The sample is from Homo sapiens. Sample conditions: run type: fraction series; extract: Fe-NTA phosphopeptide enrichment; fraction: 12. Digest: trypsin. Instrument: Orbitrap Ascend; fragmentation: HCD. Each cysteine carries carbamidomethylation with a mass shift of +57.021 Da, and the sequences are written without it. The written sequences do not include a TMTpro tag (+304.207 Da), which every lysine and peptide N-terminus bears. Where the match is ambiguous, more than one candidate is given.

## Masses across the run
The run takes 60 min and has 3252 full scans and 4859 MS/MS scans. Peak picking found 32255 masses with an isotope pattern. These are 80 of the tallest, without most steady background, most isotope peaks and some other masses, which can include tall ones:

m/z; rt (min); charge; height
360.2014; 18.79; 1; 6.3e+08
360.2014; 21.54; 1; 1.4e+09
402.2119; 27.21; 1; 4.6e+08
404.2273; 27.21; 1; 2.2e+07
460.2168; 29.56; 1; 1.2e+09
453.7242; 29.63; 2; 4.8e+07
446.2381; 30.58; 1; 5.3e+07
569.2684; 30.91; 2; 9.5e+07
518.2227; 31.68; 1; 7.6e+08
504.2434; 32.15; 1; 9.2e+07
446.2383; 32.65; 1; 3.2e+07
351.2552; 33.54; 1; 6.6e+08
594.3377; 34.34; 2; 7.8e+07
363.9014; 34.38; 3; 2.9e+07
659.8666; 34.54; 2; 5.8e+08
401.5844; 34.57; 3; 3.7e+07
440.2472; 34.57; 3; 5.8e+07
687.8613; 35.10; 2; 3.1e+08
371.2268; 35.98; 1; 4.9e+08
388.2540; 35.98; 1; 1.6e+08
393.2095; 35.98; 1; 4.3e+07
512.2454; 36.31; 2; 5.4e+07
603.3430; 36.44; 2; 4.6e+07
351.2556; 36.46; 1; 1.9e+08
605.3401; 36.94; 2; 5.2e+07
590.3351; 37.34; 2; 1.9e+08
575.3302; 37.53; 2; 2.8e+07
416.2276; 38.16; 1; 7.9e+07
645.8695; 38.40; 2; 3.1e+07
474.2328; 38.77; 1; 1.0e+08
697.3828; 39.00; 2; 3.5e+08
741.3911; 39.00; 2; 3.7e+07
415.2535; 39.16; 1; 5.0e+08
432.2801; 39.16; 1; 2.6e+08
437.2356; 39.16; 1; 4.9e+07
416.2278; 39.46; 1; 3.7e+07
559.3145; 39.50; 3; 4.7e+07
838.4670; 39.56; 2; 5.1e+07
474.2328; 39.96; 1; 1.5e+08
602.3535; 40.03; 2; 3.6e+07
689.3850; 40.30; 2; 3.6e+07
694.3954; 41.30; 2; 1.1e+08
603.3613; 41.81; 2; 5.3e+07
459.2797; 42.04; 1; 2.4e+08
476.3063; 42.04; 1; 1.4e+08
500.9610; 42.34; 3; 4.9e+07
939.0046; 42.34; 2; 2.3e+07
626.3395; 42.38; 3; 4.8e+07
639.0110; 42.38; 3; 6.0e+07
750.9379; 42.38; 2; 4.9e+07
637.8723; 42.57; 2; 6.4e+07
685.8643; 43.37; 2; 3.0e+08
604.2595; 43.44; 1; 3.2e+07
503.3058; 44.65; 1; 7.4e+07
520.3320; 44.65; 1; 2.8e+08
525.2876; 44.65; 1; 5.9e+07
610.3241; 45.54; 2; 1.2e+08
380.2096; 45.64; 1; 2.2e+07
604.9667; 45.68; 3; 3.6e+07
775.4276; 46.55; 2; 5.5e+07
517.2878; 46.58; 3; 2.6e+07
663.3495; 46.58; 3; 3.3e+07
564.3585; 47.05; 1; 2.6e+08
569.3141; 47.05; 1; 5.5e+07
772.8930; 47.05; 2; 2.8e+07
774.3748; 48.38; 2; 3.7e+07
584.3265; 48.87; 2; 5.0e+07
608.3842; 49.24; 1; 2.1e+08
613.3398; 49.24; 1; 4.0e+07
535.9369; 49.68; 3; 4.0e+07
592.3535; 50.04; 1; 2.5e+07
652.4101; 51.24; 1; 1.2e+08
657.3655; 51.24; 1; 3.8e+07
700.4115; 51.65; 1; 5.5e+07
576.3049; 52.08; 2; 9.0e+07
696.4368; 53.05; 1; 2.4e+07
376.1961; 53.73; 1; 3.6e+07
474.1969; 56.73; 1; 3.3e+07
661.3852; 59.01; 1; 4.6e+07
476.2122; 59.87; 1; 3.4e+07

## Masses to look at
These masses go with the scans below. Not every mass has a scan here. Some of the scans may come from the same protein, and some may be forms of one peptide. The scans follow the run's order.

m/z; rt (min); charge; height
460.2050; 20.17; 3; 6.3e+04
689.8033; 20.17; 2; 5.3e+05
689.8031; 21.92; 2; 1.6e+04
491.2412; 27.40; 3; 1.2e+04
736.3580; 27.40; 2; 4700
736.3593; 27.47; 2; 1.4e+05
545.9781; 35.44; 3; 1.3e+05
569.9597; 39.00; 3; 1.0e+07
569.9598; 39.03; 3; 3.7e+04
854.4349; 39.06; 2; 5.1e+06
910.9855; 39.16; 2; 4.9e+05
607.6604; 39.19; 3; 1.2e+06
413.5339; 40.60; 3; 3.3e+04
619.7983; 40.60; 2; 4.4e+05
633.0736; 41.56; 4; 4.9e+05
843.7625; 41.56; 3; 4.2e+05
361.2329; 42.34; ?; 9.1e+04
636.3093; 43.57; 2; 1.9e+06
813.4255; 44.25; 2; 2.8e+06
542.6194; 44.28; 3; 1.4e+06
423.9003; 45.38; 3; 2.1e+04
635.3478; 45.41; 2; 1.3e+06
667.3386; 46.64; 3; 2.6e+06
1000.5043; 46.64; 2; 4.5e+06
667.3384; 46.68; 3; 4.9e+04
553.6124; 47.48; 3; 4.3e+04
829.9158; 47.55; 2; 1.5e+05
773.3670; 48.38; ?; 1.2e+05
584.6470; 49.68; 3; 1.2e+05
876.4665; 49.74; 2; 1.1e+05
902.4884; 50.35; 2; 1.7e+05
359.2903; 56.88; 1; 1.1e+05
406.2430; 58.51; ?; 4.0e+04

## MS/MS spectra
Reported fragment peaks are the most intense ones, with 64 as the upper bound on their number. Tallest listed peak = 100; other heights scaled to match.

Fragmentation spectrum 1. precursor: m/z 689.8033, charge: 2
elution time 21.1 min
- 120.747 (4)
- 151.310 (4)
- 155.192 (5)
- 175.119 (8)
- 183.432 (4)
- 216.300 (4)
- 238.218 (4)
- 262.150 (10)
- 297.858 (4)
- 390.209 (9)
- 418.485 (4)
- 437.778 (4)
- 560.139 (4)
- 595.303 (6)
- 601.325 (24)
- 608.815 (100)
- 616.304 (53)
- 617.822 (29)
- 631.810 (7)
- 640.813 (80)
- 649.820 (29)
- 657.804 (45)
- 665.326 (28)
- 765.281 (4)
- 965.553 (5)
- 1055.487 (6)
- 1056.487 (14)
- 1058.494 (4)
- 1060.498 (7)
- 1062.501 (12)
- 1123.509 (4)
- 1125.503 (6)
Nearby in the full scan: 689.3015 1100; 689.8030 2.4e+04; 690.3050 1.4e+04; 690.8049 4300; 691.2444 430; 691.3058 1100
Possible sequences: {"SGM[Oxidation]S[Phospho]PEQSR": "strong, 85%", "S[Phospho]GM[Oxidation]SPEQSR": "very weak, 10%"}
From: Serine/arginine repetitive matrix protein 2 (SRRM2, Q9UQ35)
Peak labels, taking the likeliest candidate:
- 175.119: y1
- 262.150: y2
- 390.209: y3
- 616.304: y5
- 765.281: y6-H2O
- 665.326: b4-H3PO4
- 640.813: parent-H3PO4++
- 657.804: parent-CH4SO++

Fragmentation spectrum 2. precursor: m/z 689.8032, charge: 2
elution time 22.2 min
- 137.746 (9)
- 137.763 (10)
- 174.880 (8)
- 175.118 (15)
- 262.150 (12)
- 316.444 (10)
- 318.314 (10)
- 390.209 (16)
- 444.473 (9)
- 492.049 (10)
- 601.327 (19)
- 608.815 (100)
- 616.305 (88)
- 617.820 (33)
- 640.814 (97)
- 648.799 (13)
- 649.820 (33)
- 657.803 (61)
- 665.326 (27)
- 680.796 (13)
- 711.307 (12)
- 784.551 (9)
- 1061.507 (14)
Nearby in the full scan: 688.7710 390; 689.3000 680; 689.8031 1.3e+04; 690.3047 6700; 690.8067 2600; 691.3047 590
The same precursor as scan 1. The peaks in common include that scan's y1, y2, y3 and y5.
Possible sequences: {"SGM[Oxidation]S[Phospho]PEQSR": "strong, 90%", "S[Phospho]GM[Oxidation]SPEQSR": "very weak, 10%"}
From: Serine/arginine repetitive matrix protein 2 (SRRM2, Q9UQ35)
Peak labels, taking the likeliest candidate:
- 175.118: y1
- 262.150: y2
- 390.209: y3
- 616.305: y5
- 665.326: b4-H3PO4
- 640.814: parent-H3PO4++
- 657.803: parent-CH4SO++
- 680.796: parent-H2O++

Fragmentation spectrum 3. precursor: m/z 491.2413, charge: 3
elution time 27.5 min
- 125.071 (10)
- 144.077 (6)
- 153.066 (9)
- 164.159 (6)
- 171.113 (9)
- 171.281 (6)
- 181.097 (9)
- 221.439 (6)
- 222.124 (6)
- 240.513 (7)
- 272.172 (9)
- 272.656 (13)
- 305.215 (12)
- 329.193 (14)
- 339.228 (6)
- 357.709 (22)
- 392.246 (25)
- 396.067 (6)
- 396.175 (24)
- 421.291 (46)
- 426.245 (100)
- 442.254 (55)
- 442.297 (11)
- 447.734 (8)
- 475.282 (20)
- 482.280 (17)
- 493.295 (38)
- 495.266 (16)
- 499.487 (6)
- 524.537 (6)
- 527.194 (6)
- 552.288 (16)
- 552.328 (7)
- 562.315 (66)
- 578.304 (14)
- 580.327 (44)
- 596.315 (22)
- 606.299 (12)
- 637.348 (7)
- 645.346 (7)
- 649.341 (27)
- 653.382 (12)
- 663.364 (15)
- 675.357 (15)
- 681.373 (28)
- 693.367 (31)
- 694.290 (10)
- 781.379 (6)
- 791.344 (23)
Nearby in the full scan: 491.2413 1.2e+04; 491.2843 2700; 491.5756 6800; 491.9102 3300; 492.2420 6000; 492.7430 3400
Possible sequences: {"STSTPTS[Phospho]PGPR": "very strong, 98%"}
From: Ataxin-2-like protein (ATXN2L, Q8WWM7)
Peak labels:
- 272.172: y2
- 329.193: y3
- 426.245: y4
- 694.290: y6
- 791.344: y7
- 396.175: y7++
- 392.246: b1
- 493.295: b2
- 580.327: b3
- 681.373: b4
- 495.266: y5-H3PO4
- 596.315: y6-H3PO4
- 693.367: y7-H3PO4
- 475.282: b2-H2O
- 562.315: b3-H2O
- 663.364: b4-H2O
- 552.328: a3
- 653.382: a4
- 305.215: whole tag

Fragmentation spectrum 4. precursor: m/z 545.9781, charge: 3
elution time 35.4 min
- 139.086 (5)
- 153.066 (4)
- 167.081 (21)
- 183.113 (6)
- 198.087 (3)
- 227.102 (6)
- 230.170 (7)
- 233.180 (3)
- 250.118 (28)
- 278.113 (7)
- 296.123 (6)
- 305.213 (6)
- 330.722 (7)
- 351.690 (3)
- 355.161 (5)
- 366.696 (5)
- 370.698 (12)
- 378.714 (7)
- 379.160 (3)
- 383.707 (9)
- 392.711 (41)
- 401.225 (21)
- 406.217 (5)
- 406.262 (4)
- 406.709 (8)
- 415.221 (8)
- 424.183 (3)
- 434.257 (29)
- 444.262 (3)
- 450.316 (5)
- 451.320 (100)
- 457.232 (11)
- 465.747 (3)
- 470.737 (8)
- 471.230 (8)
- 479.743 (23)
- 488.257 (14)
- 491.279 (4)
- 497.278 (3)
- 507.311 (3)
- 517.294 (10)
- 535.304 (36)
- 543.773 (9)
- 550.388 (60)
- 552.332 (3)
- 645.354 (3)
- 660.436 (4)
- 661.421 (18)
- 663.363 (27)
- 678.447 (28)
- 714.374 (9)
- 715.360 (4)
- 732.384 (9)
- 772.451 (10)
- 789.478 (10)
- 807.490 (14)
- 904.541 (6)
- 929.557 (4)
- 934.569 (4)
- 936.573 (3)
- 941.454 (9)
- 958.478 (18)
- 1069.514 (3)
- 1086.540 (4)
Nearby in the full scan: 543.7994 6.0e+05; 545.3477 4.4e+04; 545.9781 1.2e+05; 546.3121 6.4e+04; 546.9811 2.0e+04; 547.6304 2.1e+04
Possible sequences: {"ETAHDLDVK": "weak, 40%"}
From: Receptor-interacting serine/threonine-protein kinase 4 (RIPK4, P57078), if the peptide is right
Peak labels:
- 451.320: y1
- 550.388: y2
- 434.257: b1
- 535.304: b2
- 1086.540: b7
- 543.773: b7++
- 517.294: b2-H2O
- 406.262: a1
- 507.311: a2
- 305.213: whole tag

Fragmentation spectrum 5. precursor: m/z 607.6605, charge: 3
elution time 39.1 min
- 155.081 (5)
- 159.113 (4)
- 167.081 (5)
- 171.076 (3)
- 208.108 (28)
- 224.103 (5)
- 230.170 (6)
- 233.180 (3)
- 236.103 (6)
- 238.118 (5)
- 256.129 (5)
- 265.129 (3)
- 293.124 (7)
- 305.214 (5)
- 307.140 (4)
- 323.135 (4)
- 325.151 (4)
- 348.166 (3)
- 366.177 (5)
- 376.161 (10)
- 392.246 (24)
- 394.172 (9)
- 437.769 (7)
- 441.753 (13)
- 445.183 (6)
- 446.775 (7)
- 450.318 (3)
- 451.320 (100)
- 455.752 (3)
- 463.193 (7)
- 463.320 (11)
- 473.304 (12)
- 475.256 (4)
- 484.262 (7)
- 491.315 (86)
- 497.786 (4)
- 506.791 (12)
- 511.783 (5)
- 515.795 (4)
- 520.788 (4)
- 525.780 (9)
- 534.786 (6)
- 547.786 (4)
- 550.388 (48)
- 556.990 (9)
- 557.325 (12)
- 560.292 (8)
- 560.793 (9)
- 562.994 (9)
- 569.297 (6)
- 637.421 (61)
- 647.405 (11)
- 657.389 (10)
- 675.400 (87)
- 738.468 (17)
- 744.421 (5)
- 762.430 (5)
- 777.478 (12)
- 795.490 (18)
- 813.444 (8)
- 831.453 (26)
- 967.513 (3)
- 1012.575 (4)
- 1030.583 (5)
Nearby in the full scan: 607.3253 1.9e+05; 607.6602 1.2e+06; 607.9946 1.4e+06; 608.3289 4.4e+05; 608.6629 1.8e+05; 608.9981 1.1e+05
Possible sequences: {"SVPSSS[Phospho]PGTSVK": "very strong, 98%"}
From: Cytoplasmic dynein 1 light intermediate chain 2 (DYNC1LI2, O43237)
Peak labels:
- 451.320: y1
- 550.388: y2
- 637.421: y3
- 738.468: y4
- 795.490: y5
- 446.775: y6++
- 392.246: b1
- 491.315: b2
- 675.400: b4
- 762.430: b5
- 777.478: y5-H2O
- 437.769: y6-H2O++
- 473.304: b2-H2O
- 657.389: b4-H2O
- 744.421: b5-H2O
- 831.453: b6-H3PO4
- 463.320: a2
- 647.405: a4
- 155.081: internal PG
- 238.118: internal PGT-H2O
- 256.129: internal PGT
- 305.214: whole tag

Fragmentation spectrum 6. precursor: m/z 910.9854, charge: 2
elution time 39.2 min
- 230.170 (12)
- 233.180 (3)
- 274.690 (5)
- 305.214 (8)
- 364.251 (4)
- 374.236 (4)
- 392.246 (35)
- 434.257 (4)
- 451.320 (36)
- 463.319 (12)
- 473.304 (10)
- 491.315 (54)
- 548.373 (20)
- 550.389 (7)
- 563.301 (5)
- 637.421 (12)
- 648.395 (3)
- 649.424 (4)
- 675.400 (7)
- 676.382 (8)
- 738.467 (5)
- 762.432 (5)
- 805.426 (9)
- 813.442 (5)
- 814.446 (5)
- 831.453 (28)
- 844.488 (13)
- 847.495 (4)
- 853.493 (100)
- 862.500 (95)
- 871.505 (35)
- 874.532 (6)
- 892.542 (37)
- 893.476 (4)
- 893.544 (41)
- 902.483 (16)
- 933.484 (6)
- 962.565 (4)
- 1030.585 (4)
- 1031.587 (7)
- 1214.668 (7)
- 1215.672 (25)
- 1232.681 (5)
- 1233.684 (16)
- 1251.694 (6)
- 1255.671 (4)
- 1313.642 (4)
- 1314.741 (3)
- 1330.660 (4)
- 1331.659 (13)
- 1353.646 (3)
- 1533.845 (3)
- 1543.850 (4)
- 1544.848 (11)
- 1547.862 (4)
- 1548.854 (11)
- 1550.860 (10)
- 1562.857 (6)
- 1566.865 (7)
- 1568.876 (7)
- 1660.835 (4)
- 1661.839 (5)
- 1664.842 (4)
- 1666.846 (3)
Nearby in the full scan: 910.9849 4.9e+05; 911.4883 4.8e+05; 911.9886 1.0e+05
The same neutral mass as scan 5, in a different charge state and at about the same time. The peaks in common include scan 5's b1, b2, b4, b5, y1, y2, y3 and y4.
Possible sequences: {"SVPSSS[Phospho]PGTSVK": "very strong, 98%"}
From: Cytoplasmic dynein 1 light intermediate chain 2 (DYNC1LI2, O43237)
Peak labels:
- 451.320: y1
- 550.389: y2
- 637.421: y3
- 738.467: y4
- 892.542: y6
- 1330.660: y10
- 392.246: b1
- 491.315: b2
- 675.400: b4
- 762.432: b5
- 874.532: y6-H2O
- 1232.681: y10-H3PO4
- 1313.642: y10-NH3
- 473.304: b2-H2O
- 831.453: b6-H3PO4
- 364.251: a1
- 463.319: a2
- 305.214: whole tag
- 893.544: y6 iso1

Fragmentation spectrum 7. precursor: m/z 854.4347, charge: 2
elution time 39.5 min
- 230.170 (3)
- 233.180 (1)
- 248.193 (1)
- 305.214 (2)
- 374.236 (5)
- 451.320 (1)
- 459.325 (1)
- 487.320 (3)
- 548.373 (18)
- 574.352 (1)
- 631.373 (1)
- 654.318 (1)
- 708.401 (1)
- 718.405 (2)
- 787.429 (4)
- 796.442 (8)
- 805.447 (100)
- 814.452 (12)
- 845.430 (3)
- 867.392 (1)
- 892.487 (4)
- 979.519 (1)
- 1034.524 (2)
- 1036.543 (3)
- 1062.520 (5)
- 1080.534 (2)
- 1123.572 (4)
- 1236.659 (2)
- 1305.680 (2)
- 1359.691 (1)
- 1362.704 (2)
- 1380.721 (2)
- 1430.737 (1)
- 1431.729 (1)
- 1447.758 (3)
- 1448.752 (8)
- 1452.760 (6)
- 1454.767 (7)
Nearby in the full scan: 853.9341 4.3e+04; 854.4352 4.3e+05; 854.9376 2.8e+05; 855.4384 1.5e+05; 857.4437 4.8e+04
Possible sequences: {"S[Phospho]LSGSSPCPK": "very strong, 99%"}
From: Serine/arginine repetitive matrix protein 2 (SRRM2, Q9UQ35)
Peak labels:
- 451.320: y1
- 548.373: y2
- 708.401: y3
- 892.487: y5
- 979.519: y6
- 1036.543: y7
- 1123.572: y8
- 1236.659: y9
- 487.320: b2-H3PO4
- 574.352: b3-H3PO4
- 654.318: b3-H2O
- 631.373: b4-H3PO4
- 718.405: b5-H3PO4
- 1062.520: b8-H3PO4
- 845.430: parent-H2O++
- 305.214: whole tag

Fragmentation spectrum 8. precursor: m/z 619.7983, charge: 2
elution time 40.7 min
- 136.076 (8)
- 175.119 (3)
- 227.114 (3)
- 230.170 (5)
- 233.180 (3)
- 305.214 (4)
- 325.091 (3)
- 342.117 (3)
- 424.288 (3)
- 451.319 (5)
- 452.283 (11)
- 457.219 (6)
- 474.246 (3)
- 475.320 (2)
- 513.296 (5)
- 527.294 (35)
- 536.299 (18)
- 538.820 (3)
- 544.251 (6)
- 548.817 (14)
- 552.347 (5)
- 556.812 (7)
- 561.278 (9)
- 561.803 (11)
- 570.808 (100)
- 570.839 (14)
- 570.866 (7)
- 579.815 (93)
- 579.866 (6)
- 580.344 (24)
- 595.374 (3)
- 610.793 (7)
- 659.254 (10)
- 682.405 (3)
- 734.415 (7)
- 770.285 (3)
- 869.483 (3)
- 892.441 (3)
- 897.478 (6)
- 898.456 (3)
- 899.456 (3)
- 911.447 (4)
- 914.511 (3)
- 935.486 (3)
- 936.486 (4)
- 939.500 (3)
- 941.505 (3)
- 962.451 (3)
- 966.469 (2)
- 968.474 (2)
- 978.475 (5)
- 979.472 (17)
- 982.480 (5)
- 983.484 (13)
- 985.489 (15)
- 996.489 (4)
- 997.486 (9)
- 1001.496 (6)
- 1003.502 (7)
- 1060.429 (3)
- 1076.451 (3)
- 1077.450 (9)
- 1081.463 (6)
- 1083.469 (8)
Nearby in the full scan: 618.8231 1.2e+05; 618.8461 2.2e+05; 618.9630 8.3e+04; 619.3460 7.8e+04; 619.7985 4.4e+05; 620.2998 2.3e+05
Possible sequences: {"FQPGYRS[Phospho]": "strong, 95%"}
From: Mitogen-activated protein kinase 1 (MAPK1, P28482)
Peak labels:
- 342.117: y2
- 659.254: y5
- 452.283: b1
- 580.344: b2
- 734.415: b4
- 897.478: b5
- 527.294: b6++
- 325.091: y2-NH3
- 561.278: y5-H3PO4
- 770.285: y6-NH3
- 424.288: a1
- 552.347: a2
- 869.483: a5
- 570.808: parent-H3PO4++
- 610.793: parent-H2O++
- 474.246: internal PGYR
- 136.076: imm Y
- 305.214: whole tag

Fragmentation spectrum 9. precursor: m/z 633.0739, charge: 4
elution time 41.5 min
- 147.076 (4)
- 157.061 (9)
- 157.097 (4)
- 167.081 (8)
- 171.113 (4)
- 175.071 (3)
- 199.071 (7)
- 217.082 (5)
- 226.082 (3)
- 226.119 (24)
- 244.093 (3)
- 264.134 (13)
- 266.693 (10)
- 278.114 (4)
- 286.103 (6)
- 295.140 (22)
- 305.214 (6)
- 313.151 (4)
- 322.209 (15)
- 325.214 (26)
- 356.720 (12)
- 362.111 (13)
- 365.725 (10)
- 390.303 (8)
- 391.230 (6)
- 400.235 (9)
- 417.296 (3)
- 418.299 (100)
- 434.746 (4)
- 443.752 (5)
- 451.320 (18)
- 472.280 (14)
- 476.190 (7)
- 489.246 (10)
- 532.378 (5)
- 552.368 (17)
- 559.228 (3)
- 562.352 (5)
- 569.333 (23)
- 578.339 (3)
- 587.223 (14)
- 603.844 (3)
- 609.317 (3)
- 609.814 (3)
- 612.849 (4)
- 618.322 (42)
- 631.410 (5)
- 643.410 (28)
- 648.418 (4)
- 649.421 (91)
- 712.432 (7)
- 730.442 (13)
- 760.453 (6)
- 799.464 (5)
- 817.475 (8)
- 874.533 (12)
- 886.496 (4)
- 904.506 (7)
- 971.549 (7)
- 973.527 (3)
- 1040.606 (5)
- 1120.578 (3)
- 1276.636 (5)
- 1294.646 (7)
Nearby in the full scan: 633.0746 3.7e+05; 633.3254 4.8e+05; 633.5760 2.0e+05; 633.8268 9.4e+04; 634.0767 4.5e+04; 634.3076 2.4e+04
Possible sequences: {"LPQSSSSESSPPS[Phospho]PQPTK": "very strong, 99%"}
From: Serine/arginine repetitive matrix protein 2 (SRRM2, Q9UQ35)
Peak labels:
- 451.320: y1
- 552.368: y2
- 649.421: y3
- 325.214: y3++
- 874.533: y5
- 618.322: y8++
- 418.299: b1
- 643.410: b3
- 730.442: b4
- 817.475: b5
- 904.506: b6
- 1120.578: b8
- 1294.646: b10
- 631.410: y3-H2O
- 760.453: y4-NH3
- 472.280: y6-H3PO4++
- 1040.606: y7-H3PO4
- 569.333: y8-H3PO4++
- 609.317: y8-H2O++
- 609.814: y8-NH3++
- 612.849: y9-H3PO4++
- 712.432: b4-H2O
- 799.464: b5-H2O
- 886.496: b6-H2O
- 973.527: b7-H2O
- 1276.636: b10-H2O
- 390.303: a1
- 147.076: internal SS-CO
- 157.061: internal SS-H2O
- 175.071: internal SS
- 199.071: internal SE-H2O
- 217.082: internal SE
- 226.119: internal PQ
- 295.140: internal PQS-H2O
- 313.151: internal PQS
- 362.111: internal PPS[Phospho]
- 587.223: internal PPS[Phospho]PQ
- 305.214: whole tag

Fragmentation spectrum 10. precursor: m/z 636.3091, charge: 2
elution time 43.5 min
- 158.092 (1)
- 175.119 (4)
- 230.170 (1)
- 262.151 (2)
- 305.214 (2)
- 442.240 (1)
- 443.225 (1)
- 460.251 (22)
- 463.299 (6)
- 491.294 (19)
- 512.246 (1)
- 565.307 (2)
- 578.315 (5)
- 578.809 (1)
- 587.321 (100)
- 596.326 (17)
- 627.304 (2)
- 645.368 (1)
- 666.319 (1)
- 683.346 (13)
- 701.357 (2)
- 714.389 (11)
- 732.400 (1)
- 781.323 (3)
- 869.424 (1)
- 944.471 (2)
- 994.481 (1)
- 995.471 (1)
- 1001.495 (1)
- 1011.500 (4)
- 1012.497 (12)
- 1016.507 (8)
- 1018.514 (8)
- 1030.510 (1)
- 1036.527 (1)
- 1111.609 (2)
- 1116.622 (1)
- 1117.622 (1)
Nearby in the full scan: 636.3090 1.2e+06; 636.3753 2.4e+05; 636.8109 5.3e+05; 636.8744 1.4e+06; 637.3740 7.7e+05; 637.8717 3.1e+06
Possible sequences: {"WPGS[Phospho]PTSR": "very strong, 98%"}
From: Forkhead box protein O3 (FOXO3, O43524)
Peak labels:
- 175.119: y1
- 262.151: y2
- 460.251: y4
- 781.323: y7
- 491.294: b1
- 645.368: b3
- 158.092: y1-NH3
- 442.240: y4-H2O
- 443.225: y4-NH3
- 683.346: y7-H3PO4
- 714.389: b4-H3PO4
- 463.299: a1
- 587.321: parent-H3PO4++
- 627.304: parent-H2O++
- 305.214: whole tag

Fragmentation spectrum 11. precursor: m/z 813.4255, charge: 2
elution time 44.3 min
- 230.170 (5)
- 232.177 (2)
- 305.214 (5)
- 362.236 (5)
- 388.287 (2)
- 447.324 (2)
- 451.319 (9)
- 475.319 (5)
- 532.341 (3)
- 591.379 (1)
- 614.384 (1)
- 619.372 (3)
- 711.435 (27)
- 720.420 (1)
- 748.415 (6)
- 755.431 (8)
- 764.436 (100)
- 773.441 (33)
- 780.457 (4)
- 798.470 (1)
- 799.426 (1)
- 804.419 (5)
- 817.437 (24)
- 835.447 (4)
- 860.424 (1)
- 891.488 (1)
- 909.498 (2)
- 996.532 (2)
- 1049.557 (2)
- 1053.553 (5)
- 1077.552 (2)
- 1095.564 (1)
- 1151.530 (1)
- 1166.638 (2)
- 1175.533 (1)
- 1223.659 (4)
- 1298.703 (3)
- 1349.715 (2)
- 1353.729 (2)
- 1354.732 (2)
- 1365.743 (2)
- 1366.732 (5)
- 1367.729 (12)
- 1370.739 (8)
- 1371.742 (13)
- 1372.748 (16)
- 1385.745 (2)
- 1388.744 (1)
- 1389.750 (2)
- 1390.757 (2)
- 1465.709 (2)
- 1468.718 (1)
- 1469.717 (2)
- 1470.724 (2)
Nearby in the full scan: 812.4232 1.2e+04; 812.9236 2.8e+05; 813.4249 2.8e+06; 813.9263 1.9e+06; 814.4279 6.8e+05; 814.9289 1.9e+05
Possible sequences: {"GLGSES[Phospho]PYK": "very strong, 99%"}
From: Regulation of nuclear pre-mRNA domain-containing protein 2 (RPRD2, Q5VT52)
Peak labels:
- 451.319: y1
- 614.384: y2
- 711.435: y3
- 1151.530: y7
- 362.236: b1
- 475.319: b2
- 532.341: b3
- 619.372: b4
- 748.415: b5
- 1175.533: b8
- 780.457: y4-H3PO4
- 860.424: y4-H2O
- 909.498: y5-H3PO4
- 996.532: y6-H3PO4
- 1053.553: y7-H3PO4
- 1166.638: y8-H3PO4
- 817.437: b6-H3PO4
- 1077.552: b8-H3PO4
- 447.324: a2
- 591.379: a4
- 720.420: a5
- 764.436: parent-H3PO4++
- 804.419: parent-H2O++
- 305.214: whole tag

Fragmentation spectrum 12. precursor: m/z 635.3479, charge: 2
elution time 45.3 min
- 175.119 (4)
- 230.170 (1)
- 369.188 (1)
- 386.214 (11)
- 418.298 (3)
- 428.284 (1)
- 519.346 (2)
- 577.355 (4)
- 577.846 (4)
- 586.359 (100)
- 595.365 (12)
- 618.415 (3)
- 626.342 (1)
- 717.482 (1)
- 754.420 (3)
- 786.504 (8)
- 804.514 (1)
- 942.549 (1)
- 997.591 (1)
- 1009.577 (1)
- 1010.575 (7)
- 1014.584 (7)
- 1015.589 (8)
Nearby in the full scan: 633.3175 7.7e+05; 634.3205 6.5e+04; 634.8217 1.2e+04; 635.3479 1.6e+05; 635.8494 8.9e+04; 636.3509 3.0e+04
Possible sequences: {"LTVVS[Phospho]PNR": "very strong, 99%"}
From: HUWE1-associated protein modifying stress responses 1 (HAPSTR1, Q14CZ0)
Peak labels:
- 175.119: y1
- 386.214: y3
- 418.298: b1
- 519.346: b2
- 618.415: b3
- 717.482: b4
- 369.188: y3-NH3
- 754.420: y7-H3PO4
- 786.504: b5-H3PO4
- 997.591: b7-H3PO4
- 586.359: parent-H3PO4++
- 626.342: parent-H2O++

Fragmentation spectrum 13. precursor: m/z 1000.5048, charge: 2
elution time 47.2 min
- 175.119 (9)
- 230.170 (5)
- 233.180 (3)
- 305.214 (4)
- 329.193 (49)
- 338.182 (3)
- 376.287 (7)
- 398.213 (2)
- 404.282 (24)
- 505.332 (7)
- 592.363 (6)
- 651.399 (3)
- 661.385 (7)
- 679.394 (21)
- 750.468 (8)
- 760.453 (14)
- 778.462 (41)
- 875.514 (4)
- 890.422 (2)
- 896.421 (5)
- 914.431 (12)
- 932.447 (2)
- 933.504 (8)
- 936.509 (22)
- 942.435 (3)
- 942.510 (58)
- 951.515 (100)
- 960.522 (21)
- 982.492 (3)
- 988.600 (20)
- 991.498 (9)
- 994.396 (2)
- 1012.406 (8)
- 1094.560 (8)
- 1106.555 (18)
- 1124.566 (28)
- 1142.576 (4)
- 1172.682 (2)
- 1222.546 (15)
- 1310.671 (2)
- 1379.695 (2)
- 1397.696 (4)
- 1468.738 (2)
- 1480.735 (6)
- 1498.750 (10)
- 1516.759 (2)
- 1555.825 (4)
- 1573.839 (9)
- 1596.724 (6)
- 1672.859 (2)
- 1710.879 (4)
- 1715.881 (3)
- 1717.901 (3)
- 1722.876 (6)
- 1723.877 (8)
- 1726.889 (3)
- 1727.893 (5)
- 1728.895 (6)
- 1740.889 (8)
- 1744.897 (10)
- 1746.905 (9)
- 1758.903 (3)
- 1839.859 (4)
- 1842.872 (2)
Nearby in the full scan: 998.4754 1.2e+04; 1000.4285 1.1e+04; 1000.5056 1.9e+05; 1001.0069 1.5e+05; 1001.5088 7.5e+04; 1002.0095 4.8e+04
Possible sequences: {"VTSSVPLPSGSTSS[Phospho]PGR": "strong, 95%"}
From: Sorting nexin-17 (SNX17, Q15036)
Peak labels:
- 175.119: y1
- 329.193: y3
- 1012.406: y10
- 1222.546: y12
- 1596.724: y16
- 404.282: b1
- 505.332: b2
- 592.363: b3
- 679.394: b4
- 778.462: b5
- 875.514: b6
- 988.600: b7
- 1172.682: b9
- 398.213: y4-H3PO4
- 914.431: y10-H3PO4
- 994.396: y10-H2O
- 1124.566: y12-H3PO4
- 1310.671: y14-H3PO4
- 1397.696: y15-H3PO4
- 1498.750: y16-H3PO4
- 661.385: b4-H2O
- 760.453: b5-H2O
- 1573.839: b14-H3PO4
- 376.287: a1
- 651.399: a4
- 750.468: a5
- 951.515: parent-H3PO4++
- 991.498: parent-H2O++
- 305.214: whole tag

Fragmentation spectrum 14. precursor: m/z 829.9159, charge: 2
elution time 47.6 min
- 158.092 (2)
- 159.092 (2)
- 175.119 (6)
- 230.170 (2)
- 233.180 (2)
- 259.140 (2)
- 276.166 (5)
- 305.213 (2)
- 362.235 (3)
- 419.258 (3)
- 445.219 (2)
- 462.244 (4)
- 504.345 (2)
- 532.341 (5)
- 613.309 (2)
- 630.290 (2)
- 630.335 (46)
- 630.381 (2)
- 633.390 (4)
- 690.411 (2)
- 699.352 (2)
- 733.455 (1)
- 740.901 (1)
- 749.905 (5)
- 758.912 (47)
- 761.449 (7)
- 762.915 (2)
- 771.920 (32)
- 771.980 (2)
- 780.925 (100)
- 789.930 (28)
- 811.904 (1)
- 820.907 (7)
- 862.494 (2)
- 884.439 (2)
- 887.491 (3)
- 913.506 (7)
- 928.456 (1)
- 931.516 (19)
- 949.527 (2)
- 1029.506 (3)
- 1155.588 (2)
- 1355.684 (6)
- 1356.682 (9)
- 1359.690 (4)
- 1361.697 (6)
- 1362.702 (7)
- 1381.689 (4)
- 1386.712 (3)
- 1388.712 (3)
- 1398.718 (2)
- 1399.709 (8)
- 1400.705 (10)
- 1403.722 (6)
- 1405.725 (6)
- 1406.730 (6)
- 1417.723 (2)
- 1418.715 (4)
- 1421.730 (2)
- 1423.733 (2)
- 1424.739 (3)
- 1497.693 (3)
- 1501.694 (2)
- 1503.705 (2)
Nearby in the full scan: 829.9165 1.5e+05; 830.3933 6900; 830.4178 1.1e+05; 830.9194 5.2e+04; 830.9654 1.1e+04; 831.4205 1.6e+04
Possible sequences: {"GGLTGATS[Phospho]PAWTR": "very strong, 99%"}
From: Isoform 2 of Voltage-dependent calcium channel beta subunit-associated regulatory protein (CBARP, Q8N350-4)
Peak labels:
- 175.119: y1
- 276.166: y2
- 462.244: y3
- 630.335: y5
- 362.235: b1
- 419.258: b2
- 532.341: b3
- 633.390: b4
- 690.411: b5
- 761.449: b6
- 862.494: b7
- 158.092: y1-NH3
- 259.140: y2-NH3
- 445.219: y3-NH3
- 613.309: y5-NH3
- 699.352: y6-H3PO4
- 928.456: y9-H3PO4
- 931.516: b8-H3PO4
- 504.345: a3
- 733.455: a6
- 780.925: parent-H3PO4++
- 820.907: parent-H2O++
- 159.092: imm W
- 305.213: whole tag

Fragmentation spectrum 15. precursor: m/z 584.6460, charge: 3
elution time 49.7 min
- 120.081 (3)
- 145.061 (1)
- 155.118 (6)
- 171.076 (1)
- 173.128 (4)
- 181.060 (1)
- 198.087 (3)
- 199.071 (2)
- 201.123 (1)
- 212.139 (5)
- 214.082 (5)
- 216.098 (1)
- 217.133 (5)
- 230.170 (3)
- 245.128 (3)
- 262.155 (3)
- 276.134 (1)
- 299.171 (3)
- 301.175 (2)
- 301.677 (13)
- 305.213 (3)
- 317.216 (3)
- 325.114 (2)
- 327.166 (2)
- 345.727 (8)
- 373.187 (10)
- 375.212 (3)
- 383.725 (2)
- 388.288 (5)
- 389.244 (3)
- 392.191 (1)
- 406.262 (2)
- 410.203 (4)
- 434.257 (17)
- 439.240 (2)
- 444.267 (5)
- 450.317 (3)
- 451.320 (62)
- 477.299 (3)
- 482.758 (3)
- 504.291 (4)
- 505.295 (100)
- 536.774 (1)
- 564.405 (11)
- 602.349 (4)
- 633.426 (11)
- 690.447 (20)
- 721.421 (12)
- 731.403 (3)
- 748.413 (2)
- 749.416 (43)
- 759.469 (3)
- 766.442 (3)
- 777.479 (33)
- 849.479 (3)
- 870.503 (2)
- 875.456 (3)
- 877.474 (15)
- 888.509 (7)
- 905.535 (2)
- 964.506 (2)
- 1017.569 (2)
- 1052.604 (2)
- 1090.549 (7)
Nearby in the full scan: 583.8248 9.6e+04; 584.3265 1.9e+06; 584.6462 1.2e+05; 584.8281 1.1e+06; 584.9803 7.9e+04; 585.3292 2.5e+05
Possible sequences: {"EAPFQSGS[Phospho]LK": "very strong, 99%"}
From: Ras association domain-containing protein 8 (RASSF8, Q8NHQ8)
Peak labels:
- 451.320: y1
- 564.405: y2
- 731.403: y3
- 875.456: y5
- 434.257: b1
- 505.295: b2
- 602.349: b3
- 749.416: b4
- 877.474: b5
- 964.506: b6
- 633.426: y3-H3PO4
- 317.216: y3-H3PO4++
- 690.447: y4-H3PO4
- 345.727: y4-H3PO4++
- 777.479: y5-H3PO4
- 389.244: y5-H3PO4++
- 905.535: y6-H3PO4
- 1052.604: y7-H3PO4
- 1090.549: b8-H3PO4
- 406.262: a1
- 477.299: a2
- 721.421: a4
- 849.479: a5
- 145.061: internal SG
- 198.087: internal QS-H2O
- 216.098: internal QS
- 217.133: internal PF-CO
- 245.128: internal PF
- 276.134: internal FQ
- 373.187: internal PFQ
- 120.081: imm F
- 305.213: whole tag

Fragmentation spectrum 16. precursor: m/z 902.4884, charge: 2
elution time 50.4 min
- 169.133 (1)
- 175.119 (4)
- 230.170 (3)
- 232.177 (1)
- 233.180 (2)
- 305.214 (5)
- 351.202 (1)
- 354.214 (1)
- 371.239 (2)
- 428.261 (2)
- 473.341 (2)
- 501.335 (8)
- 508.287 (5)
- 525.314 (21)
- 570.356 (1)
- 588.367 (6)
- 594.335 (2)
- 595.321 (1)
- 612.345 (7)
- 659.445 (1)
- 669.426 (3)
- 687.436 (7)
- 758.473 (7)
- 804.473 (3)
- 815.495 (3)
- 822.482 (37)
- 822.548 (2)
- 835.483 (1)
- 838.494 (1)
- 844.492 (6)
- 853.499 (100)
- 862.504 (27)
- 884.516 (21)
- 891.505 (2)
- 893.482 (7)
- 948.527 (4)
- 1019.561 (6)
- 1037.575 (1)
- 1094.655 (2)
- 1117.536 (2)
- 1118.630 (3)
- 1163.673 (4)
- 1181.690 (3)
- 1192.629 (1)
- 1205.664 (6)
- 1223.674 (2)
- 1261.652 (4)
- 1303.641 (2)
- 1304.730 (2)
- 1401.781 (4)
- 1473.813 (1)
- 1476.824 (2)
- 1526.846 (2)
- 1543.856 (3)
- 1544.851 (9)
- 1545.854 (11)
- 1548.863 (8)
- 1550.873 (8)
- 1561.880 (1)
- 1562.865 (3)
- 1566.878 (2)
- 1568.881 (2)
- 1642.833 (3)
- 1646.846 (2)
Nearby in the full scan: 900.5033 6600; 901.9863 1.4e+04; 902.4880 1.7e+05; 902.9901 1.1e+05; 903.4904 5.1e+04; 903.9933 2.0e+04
Possible sequences: {"PVSVAGS[Phospho]PLSPGPVR": "very strong, 99%"}
From: Insulin receptor substrate 2 (IRS2, Q9Y4H2)
Peak labels:
- 175.119: y1
- 371.239: y3
- 428.261: y4
- 525.314: y5
- 612.345: y6
- 822.482: y8
- 1117.536: y11
- 1303.641: y13
- 501.335: b2
- 588.367: b3
- 687.436: b4
- 758.473: b5
- 815.495: b6
- 1192.629: b9
- 354.214: y3-NH3
- 508.287: y5-NH3
- 594.335: y6-H2O
- 595.321: y6-NH3
- 804.473: y8-H2O
- 891.505: y9-H3PO4
- 948.527: y10-H3PO4
- 1019.561: y11-H3PO4
- 1118.630: y12-H3PO4
- 1205.664: y13-H3PO4
- 1304.730: y14-H3PO4
- 570.356: b3-H2O
- 669.426: b4-H2O
- 884.516: b7-H3PO4
- 1094.655: b9-H3PO4
- 1181.690: b10-H3PO4
- 1261.652: b10-H2O
- 473.341: a2
- 659.445: a4
- 853.499: parent-H3PO4++
- 893.482: parent-H2O++
- 351.202: internal PGPV
- 305.214: whole tag

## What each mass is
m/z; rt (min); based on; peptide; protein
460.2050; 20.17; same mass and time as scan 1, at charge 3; SGM[Oxidation]S[Phospho]PEQSR (site uncertain); SRRM2
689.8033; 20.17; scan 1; SGM[Oxidation]S[Phospho]PEQSR (site uncertain); SRRM2
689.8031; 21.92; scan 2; SGM[Oxidation]S[Phospho]PEQSR (site uncertain); SRRM2
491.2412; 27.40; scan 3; STSTPTS[Phospho]PGPR; ATXN2L
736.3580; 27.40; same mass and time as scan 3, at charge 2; STSTPTS[Phospho]PGPR; ATXN2L
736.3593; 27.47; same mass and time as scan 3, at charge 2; STSTPTS[Phospho]PGPR; ATXN2L
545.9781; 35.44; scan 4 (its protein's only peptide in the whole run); ETAHDLDVK (only a guess); RIPK4, if the peptide is right (rests on one peptide)
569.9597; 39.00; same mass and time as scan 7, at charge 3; S[Phospho]LSGSSPCPK; SRRM2
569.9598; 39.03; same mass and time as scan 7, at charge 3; S[Phospho]LSGSSPCPK; SRRM2
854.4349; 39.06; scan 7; S[Phospho]LSGSSPCPK; SRRM2
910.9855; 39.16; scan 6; SVPSSS[Phospho]PGTSVK; DYNC1LI2
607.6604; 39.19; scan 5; SVPSSS[Phospho]PGTSVK; DYNC1LI2
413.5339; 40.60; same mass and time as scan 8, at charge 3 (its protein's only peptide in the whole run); FQPGYRS[Phospho]; MAPK1 (rests on one peptide)
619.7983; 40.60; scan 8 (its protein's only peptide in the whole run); FQPGYRS[Phospho]; MAPK1 (rests on one peptide)
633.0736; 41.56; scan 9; LPQSSSSESSPPS[Phospho]PQPTK; SRRM2
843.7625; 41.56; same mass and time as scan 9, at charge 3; LPQSSSSESSPPS[Phospho]PQPTK; SRRM2
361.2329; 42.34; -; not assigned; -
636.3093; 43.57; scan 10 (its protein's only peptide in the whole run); WPGS[Phospho]PTSR; FOXO3 (rests on one peptide)
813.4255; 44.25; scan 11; GLGSES[Phospho]PYK; RPRD2
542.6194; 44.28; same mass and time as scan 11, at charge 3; GLGSES[Phospho]PYK; RPRD2
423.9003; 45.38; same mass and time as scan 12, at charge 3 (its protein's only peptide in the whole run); LTVVS[Phospho]PNR; HAPSTR1 (rests on one peptide)
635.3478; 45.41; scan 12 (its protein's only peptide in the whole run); LTVVS[Phospho]PNR; HAPSTR1 (rests on one peptide)
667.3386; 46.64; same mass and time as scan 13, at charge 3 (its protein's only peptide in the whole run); VTSSVPLPSGSTSS[Phospho]PGR; SNX17 (rests on one peptide)
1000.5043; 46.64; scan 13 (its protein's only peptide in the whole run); VTSSVPLPSGSTSS[Phospho]PGR; SNX17 (rests on one peptide)
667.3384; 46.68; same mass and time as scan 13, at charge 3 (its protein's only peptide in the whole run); VTSSVPLPSGSTSS[Phospho]PGR; SNX17 (rests on one peptide)
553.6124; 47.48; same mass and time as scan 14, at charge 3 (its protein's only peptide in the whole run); GGLTGATS[Phospho]PAWTR; CBARP (rests on one peptide)
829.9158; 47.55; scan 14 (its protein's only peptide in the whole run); GGLTGATS[Phospho]PAWTR; CBARP (rests on one peptide)
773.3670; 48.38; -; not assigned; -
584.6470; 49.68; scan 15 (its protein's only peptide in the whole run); EAPFQSGS[Phospho]LK; RASSF8 (rests on one peptide)
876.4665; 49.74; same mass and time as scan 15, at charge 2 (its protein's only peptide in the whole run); EAPFQSGS[Phospho]LK; RASSF8 (rests on one peptide)
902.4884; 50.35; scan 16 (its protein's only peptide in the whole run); PVSVAGS[Phospho]PLSPGPVR; IRS2 (rests on one peptide)
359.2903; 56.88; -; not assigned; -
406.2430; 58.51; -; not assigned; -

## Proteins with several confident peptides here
- Scans 1, 2, 7 and 9: 3 peptides of Serine/arginine repetitive matrix protein 2 (SRRM2, Q9UQ35). These scans cover residues 412-429, 778-787 and 1129-1137 of its 2752 residues.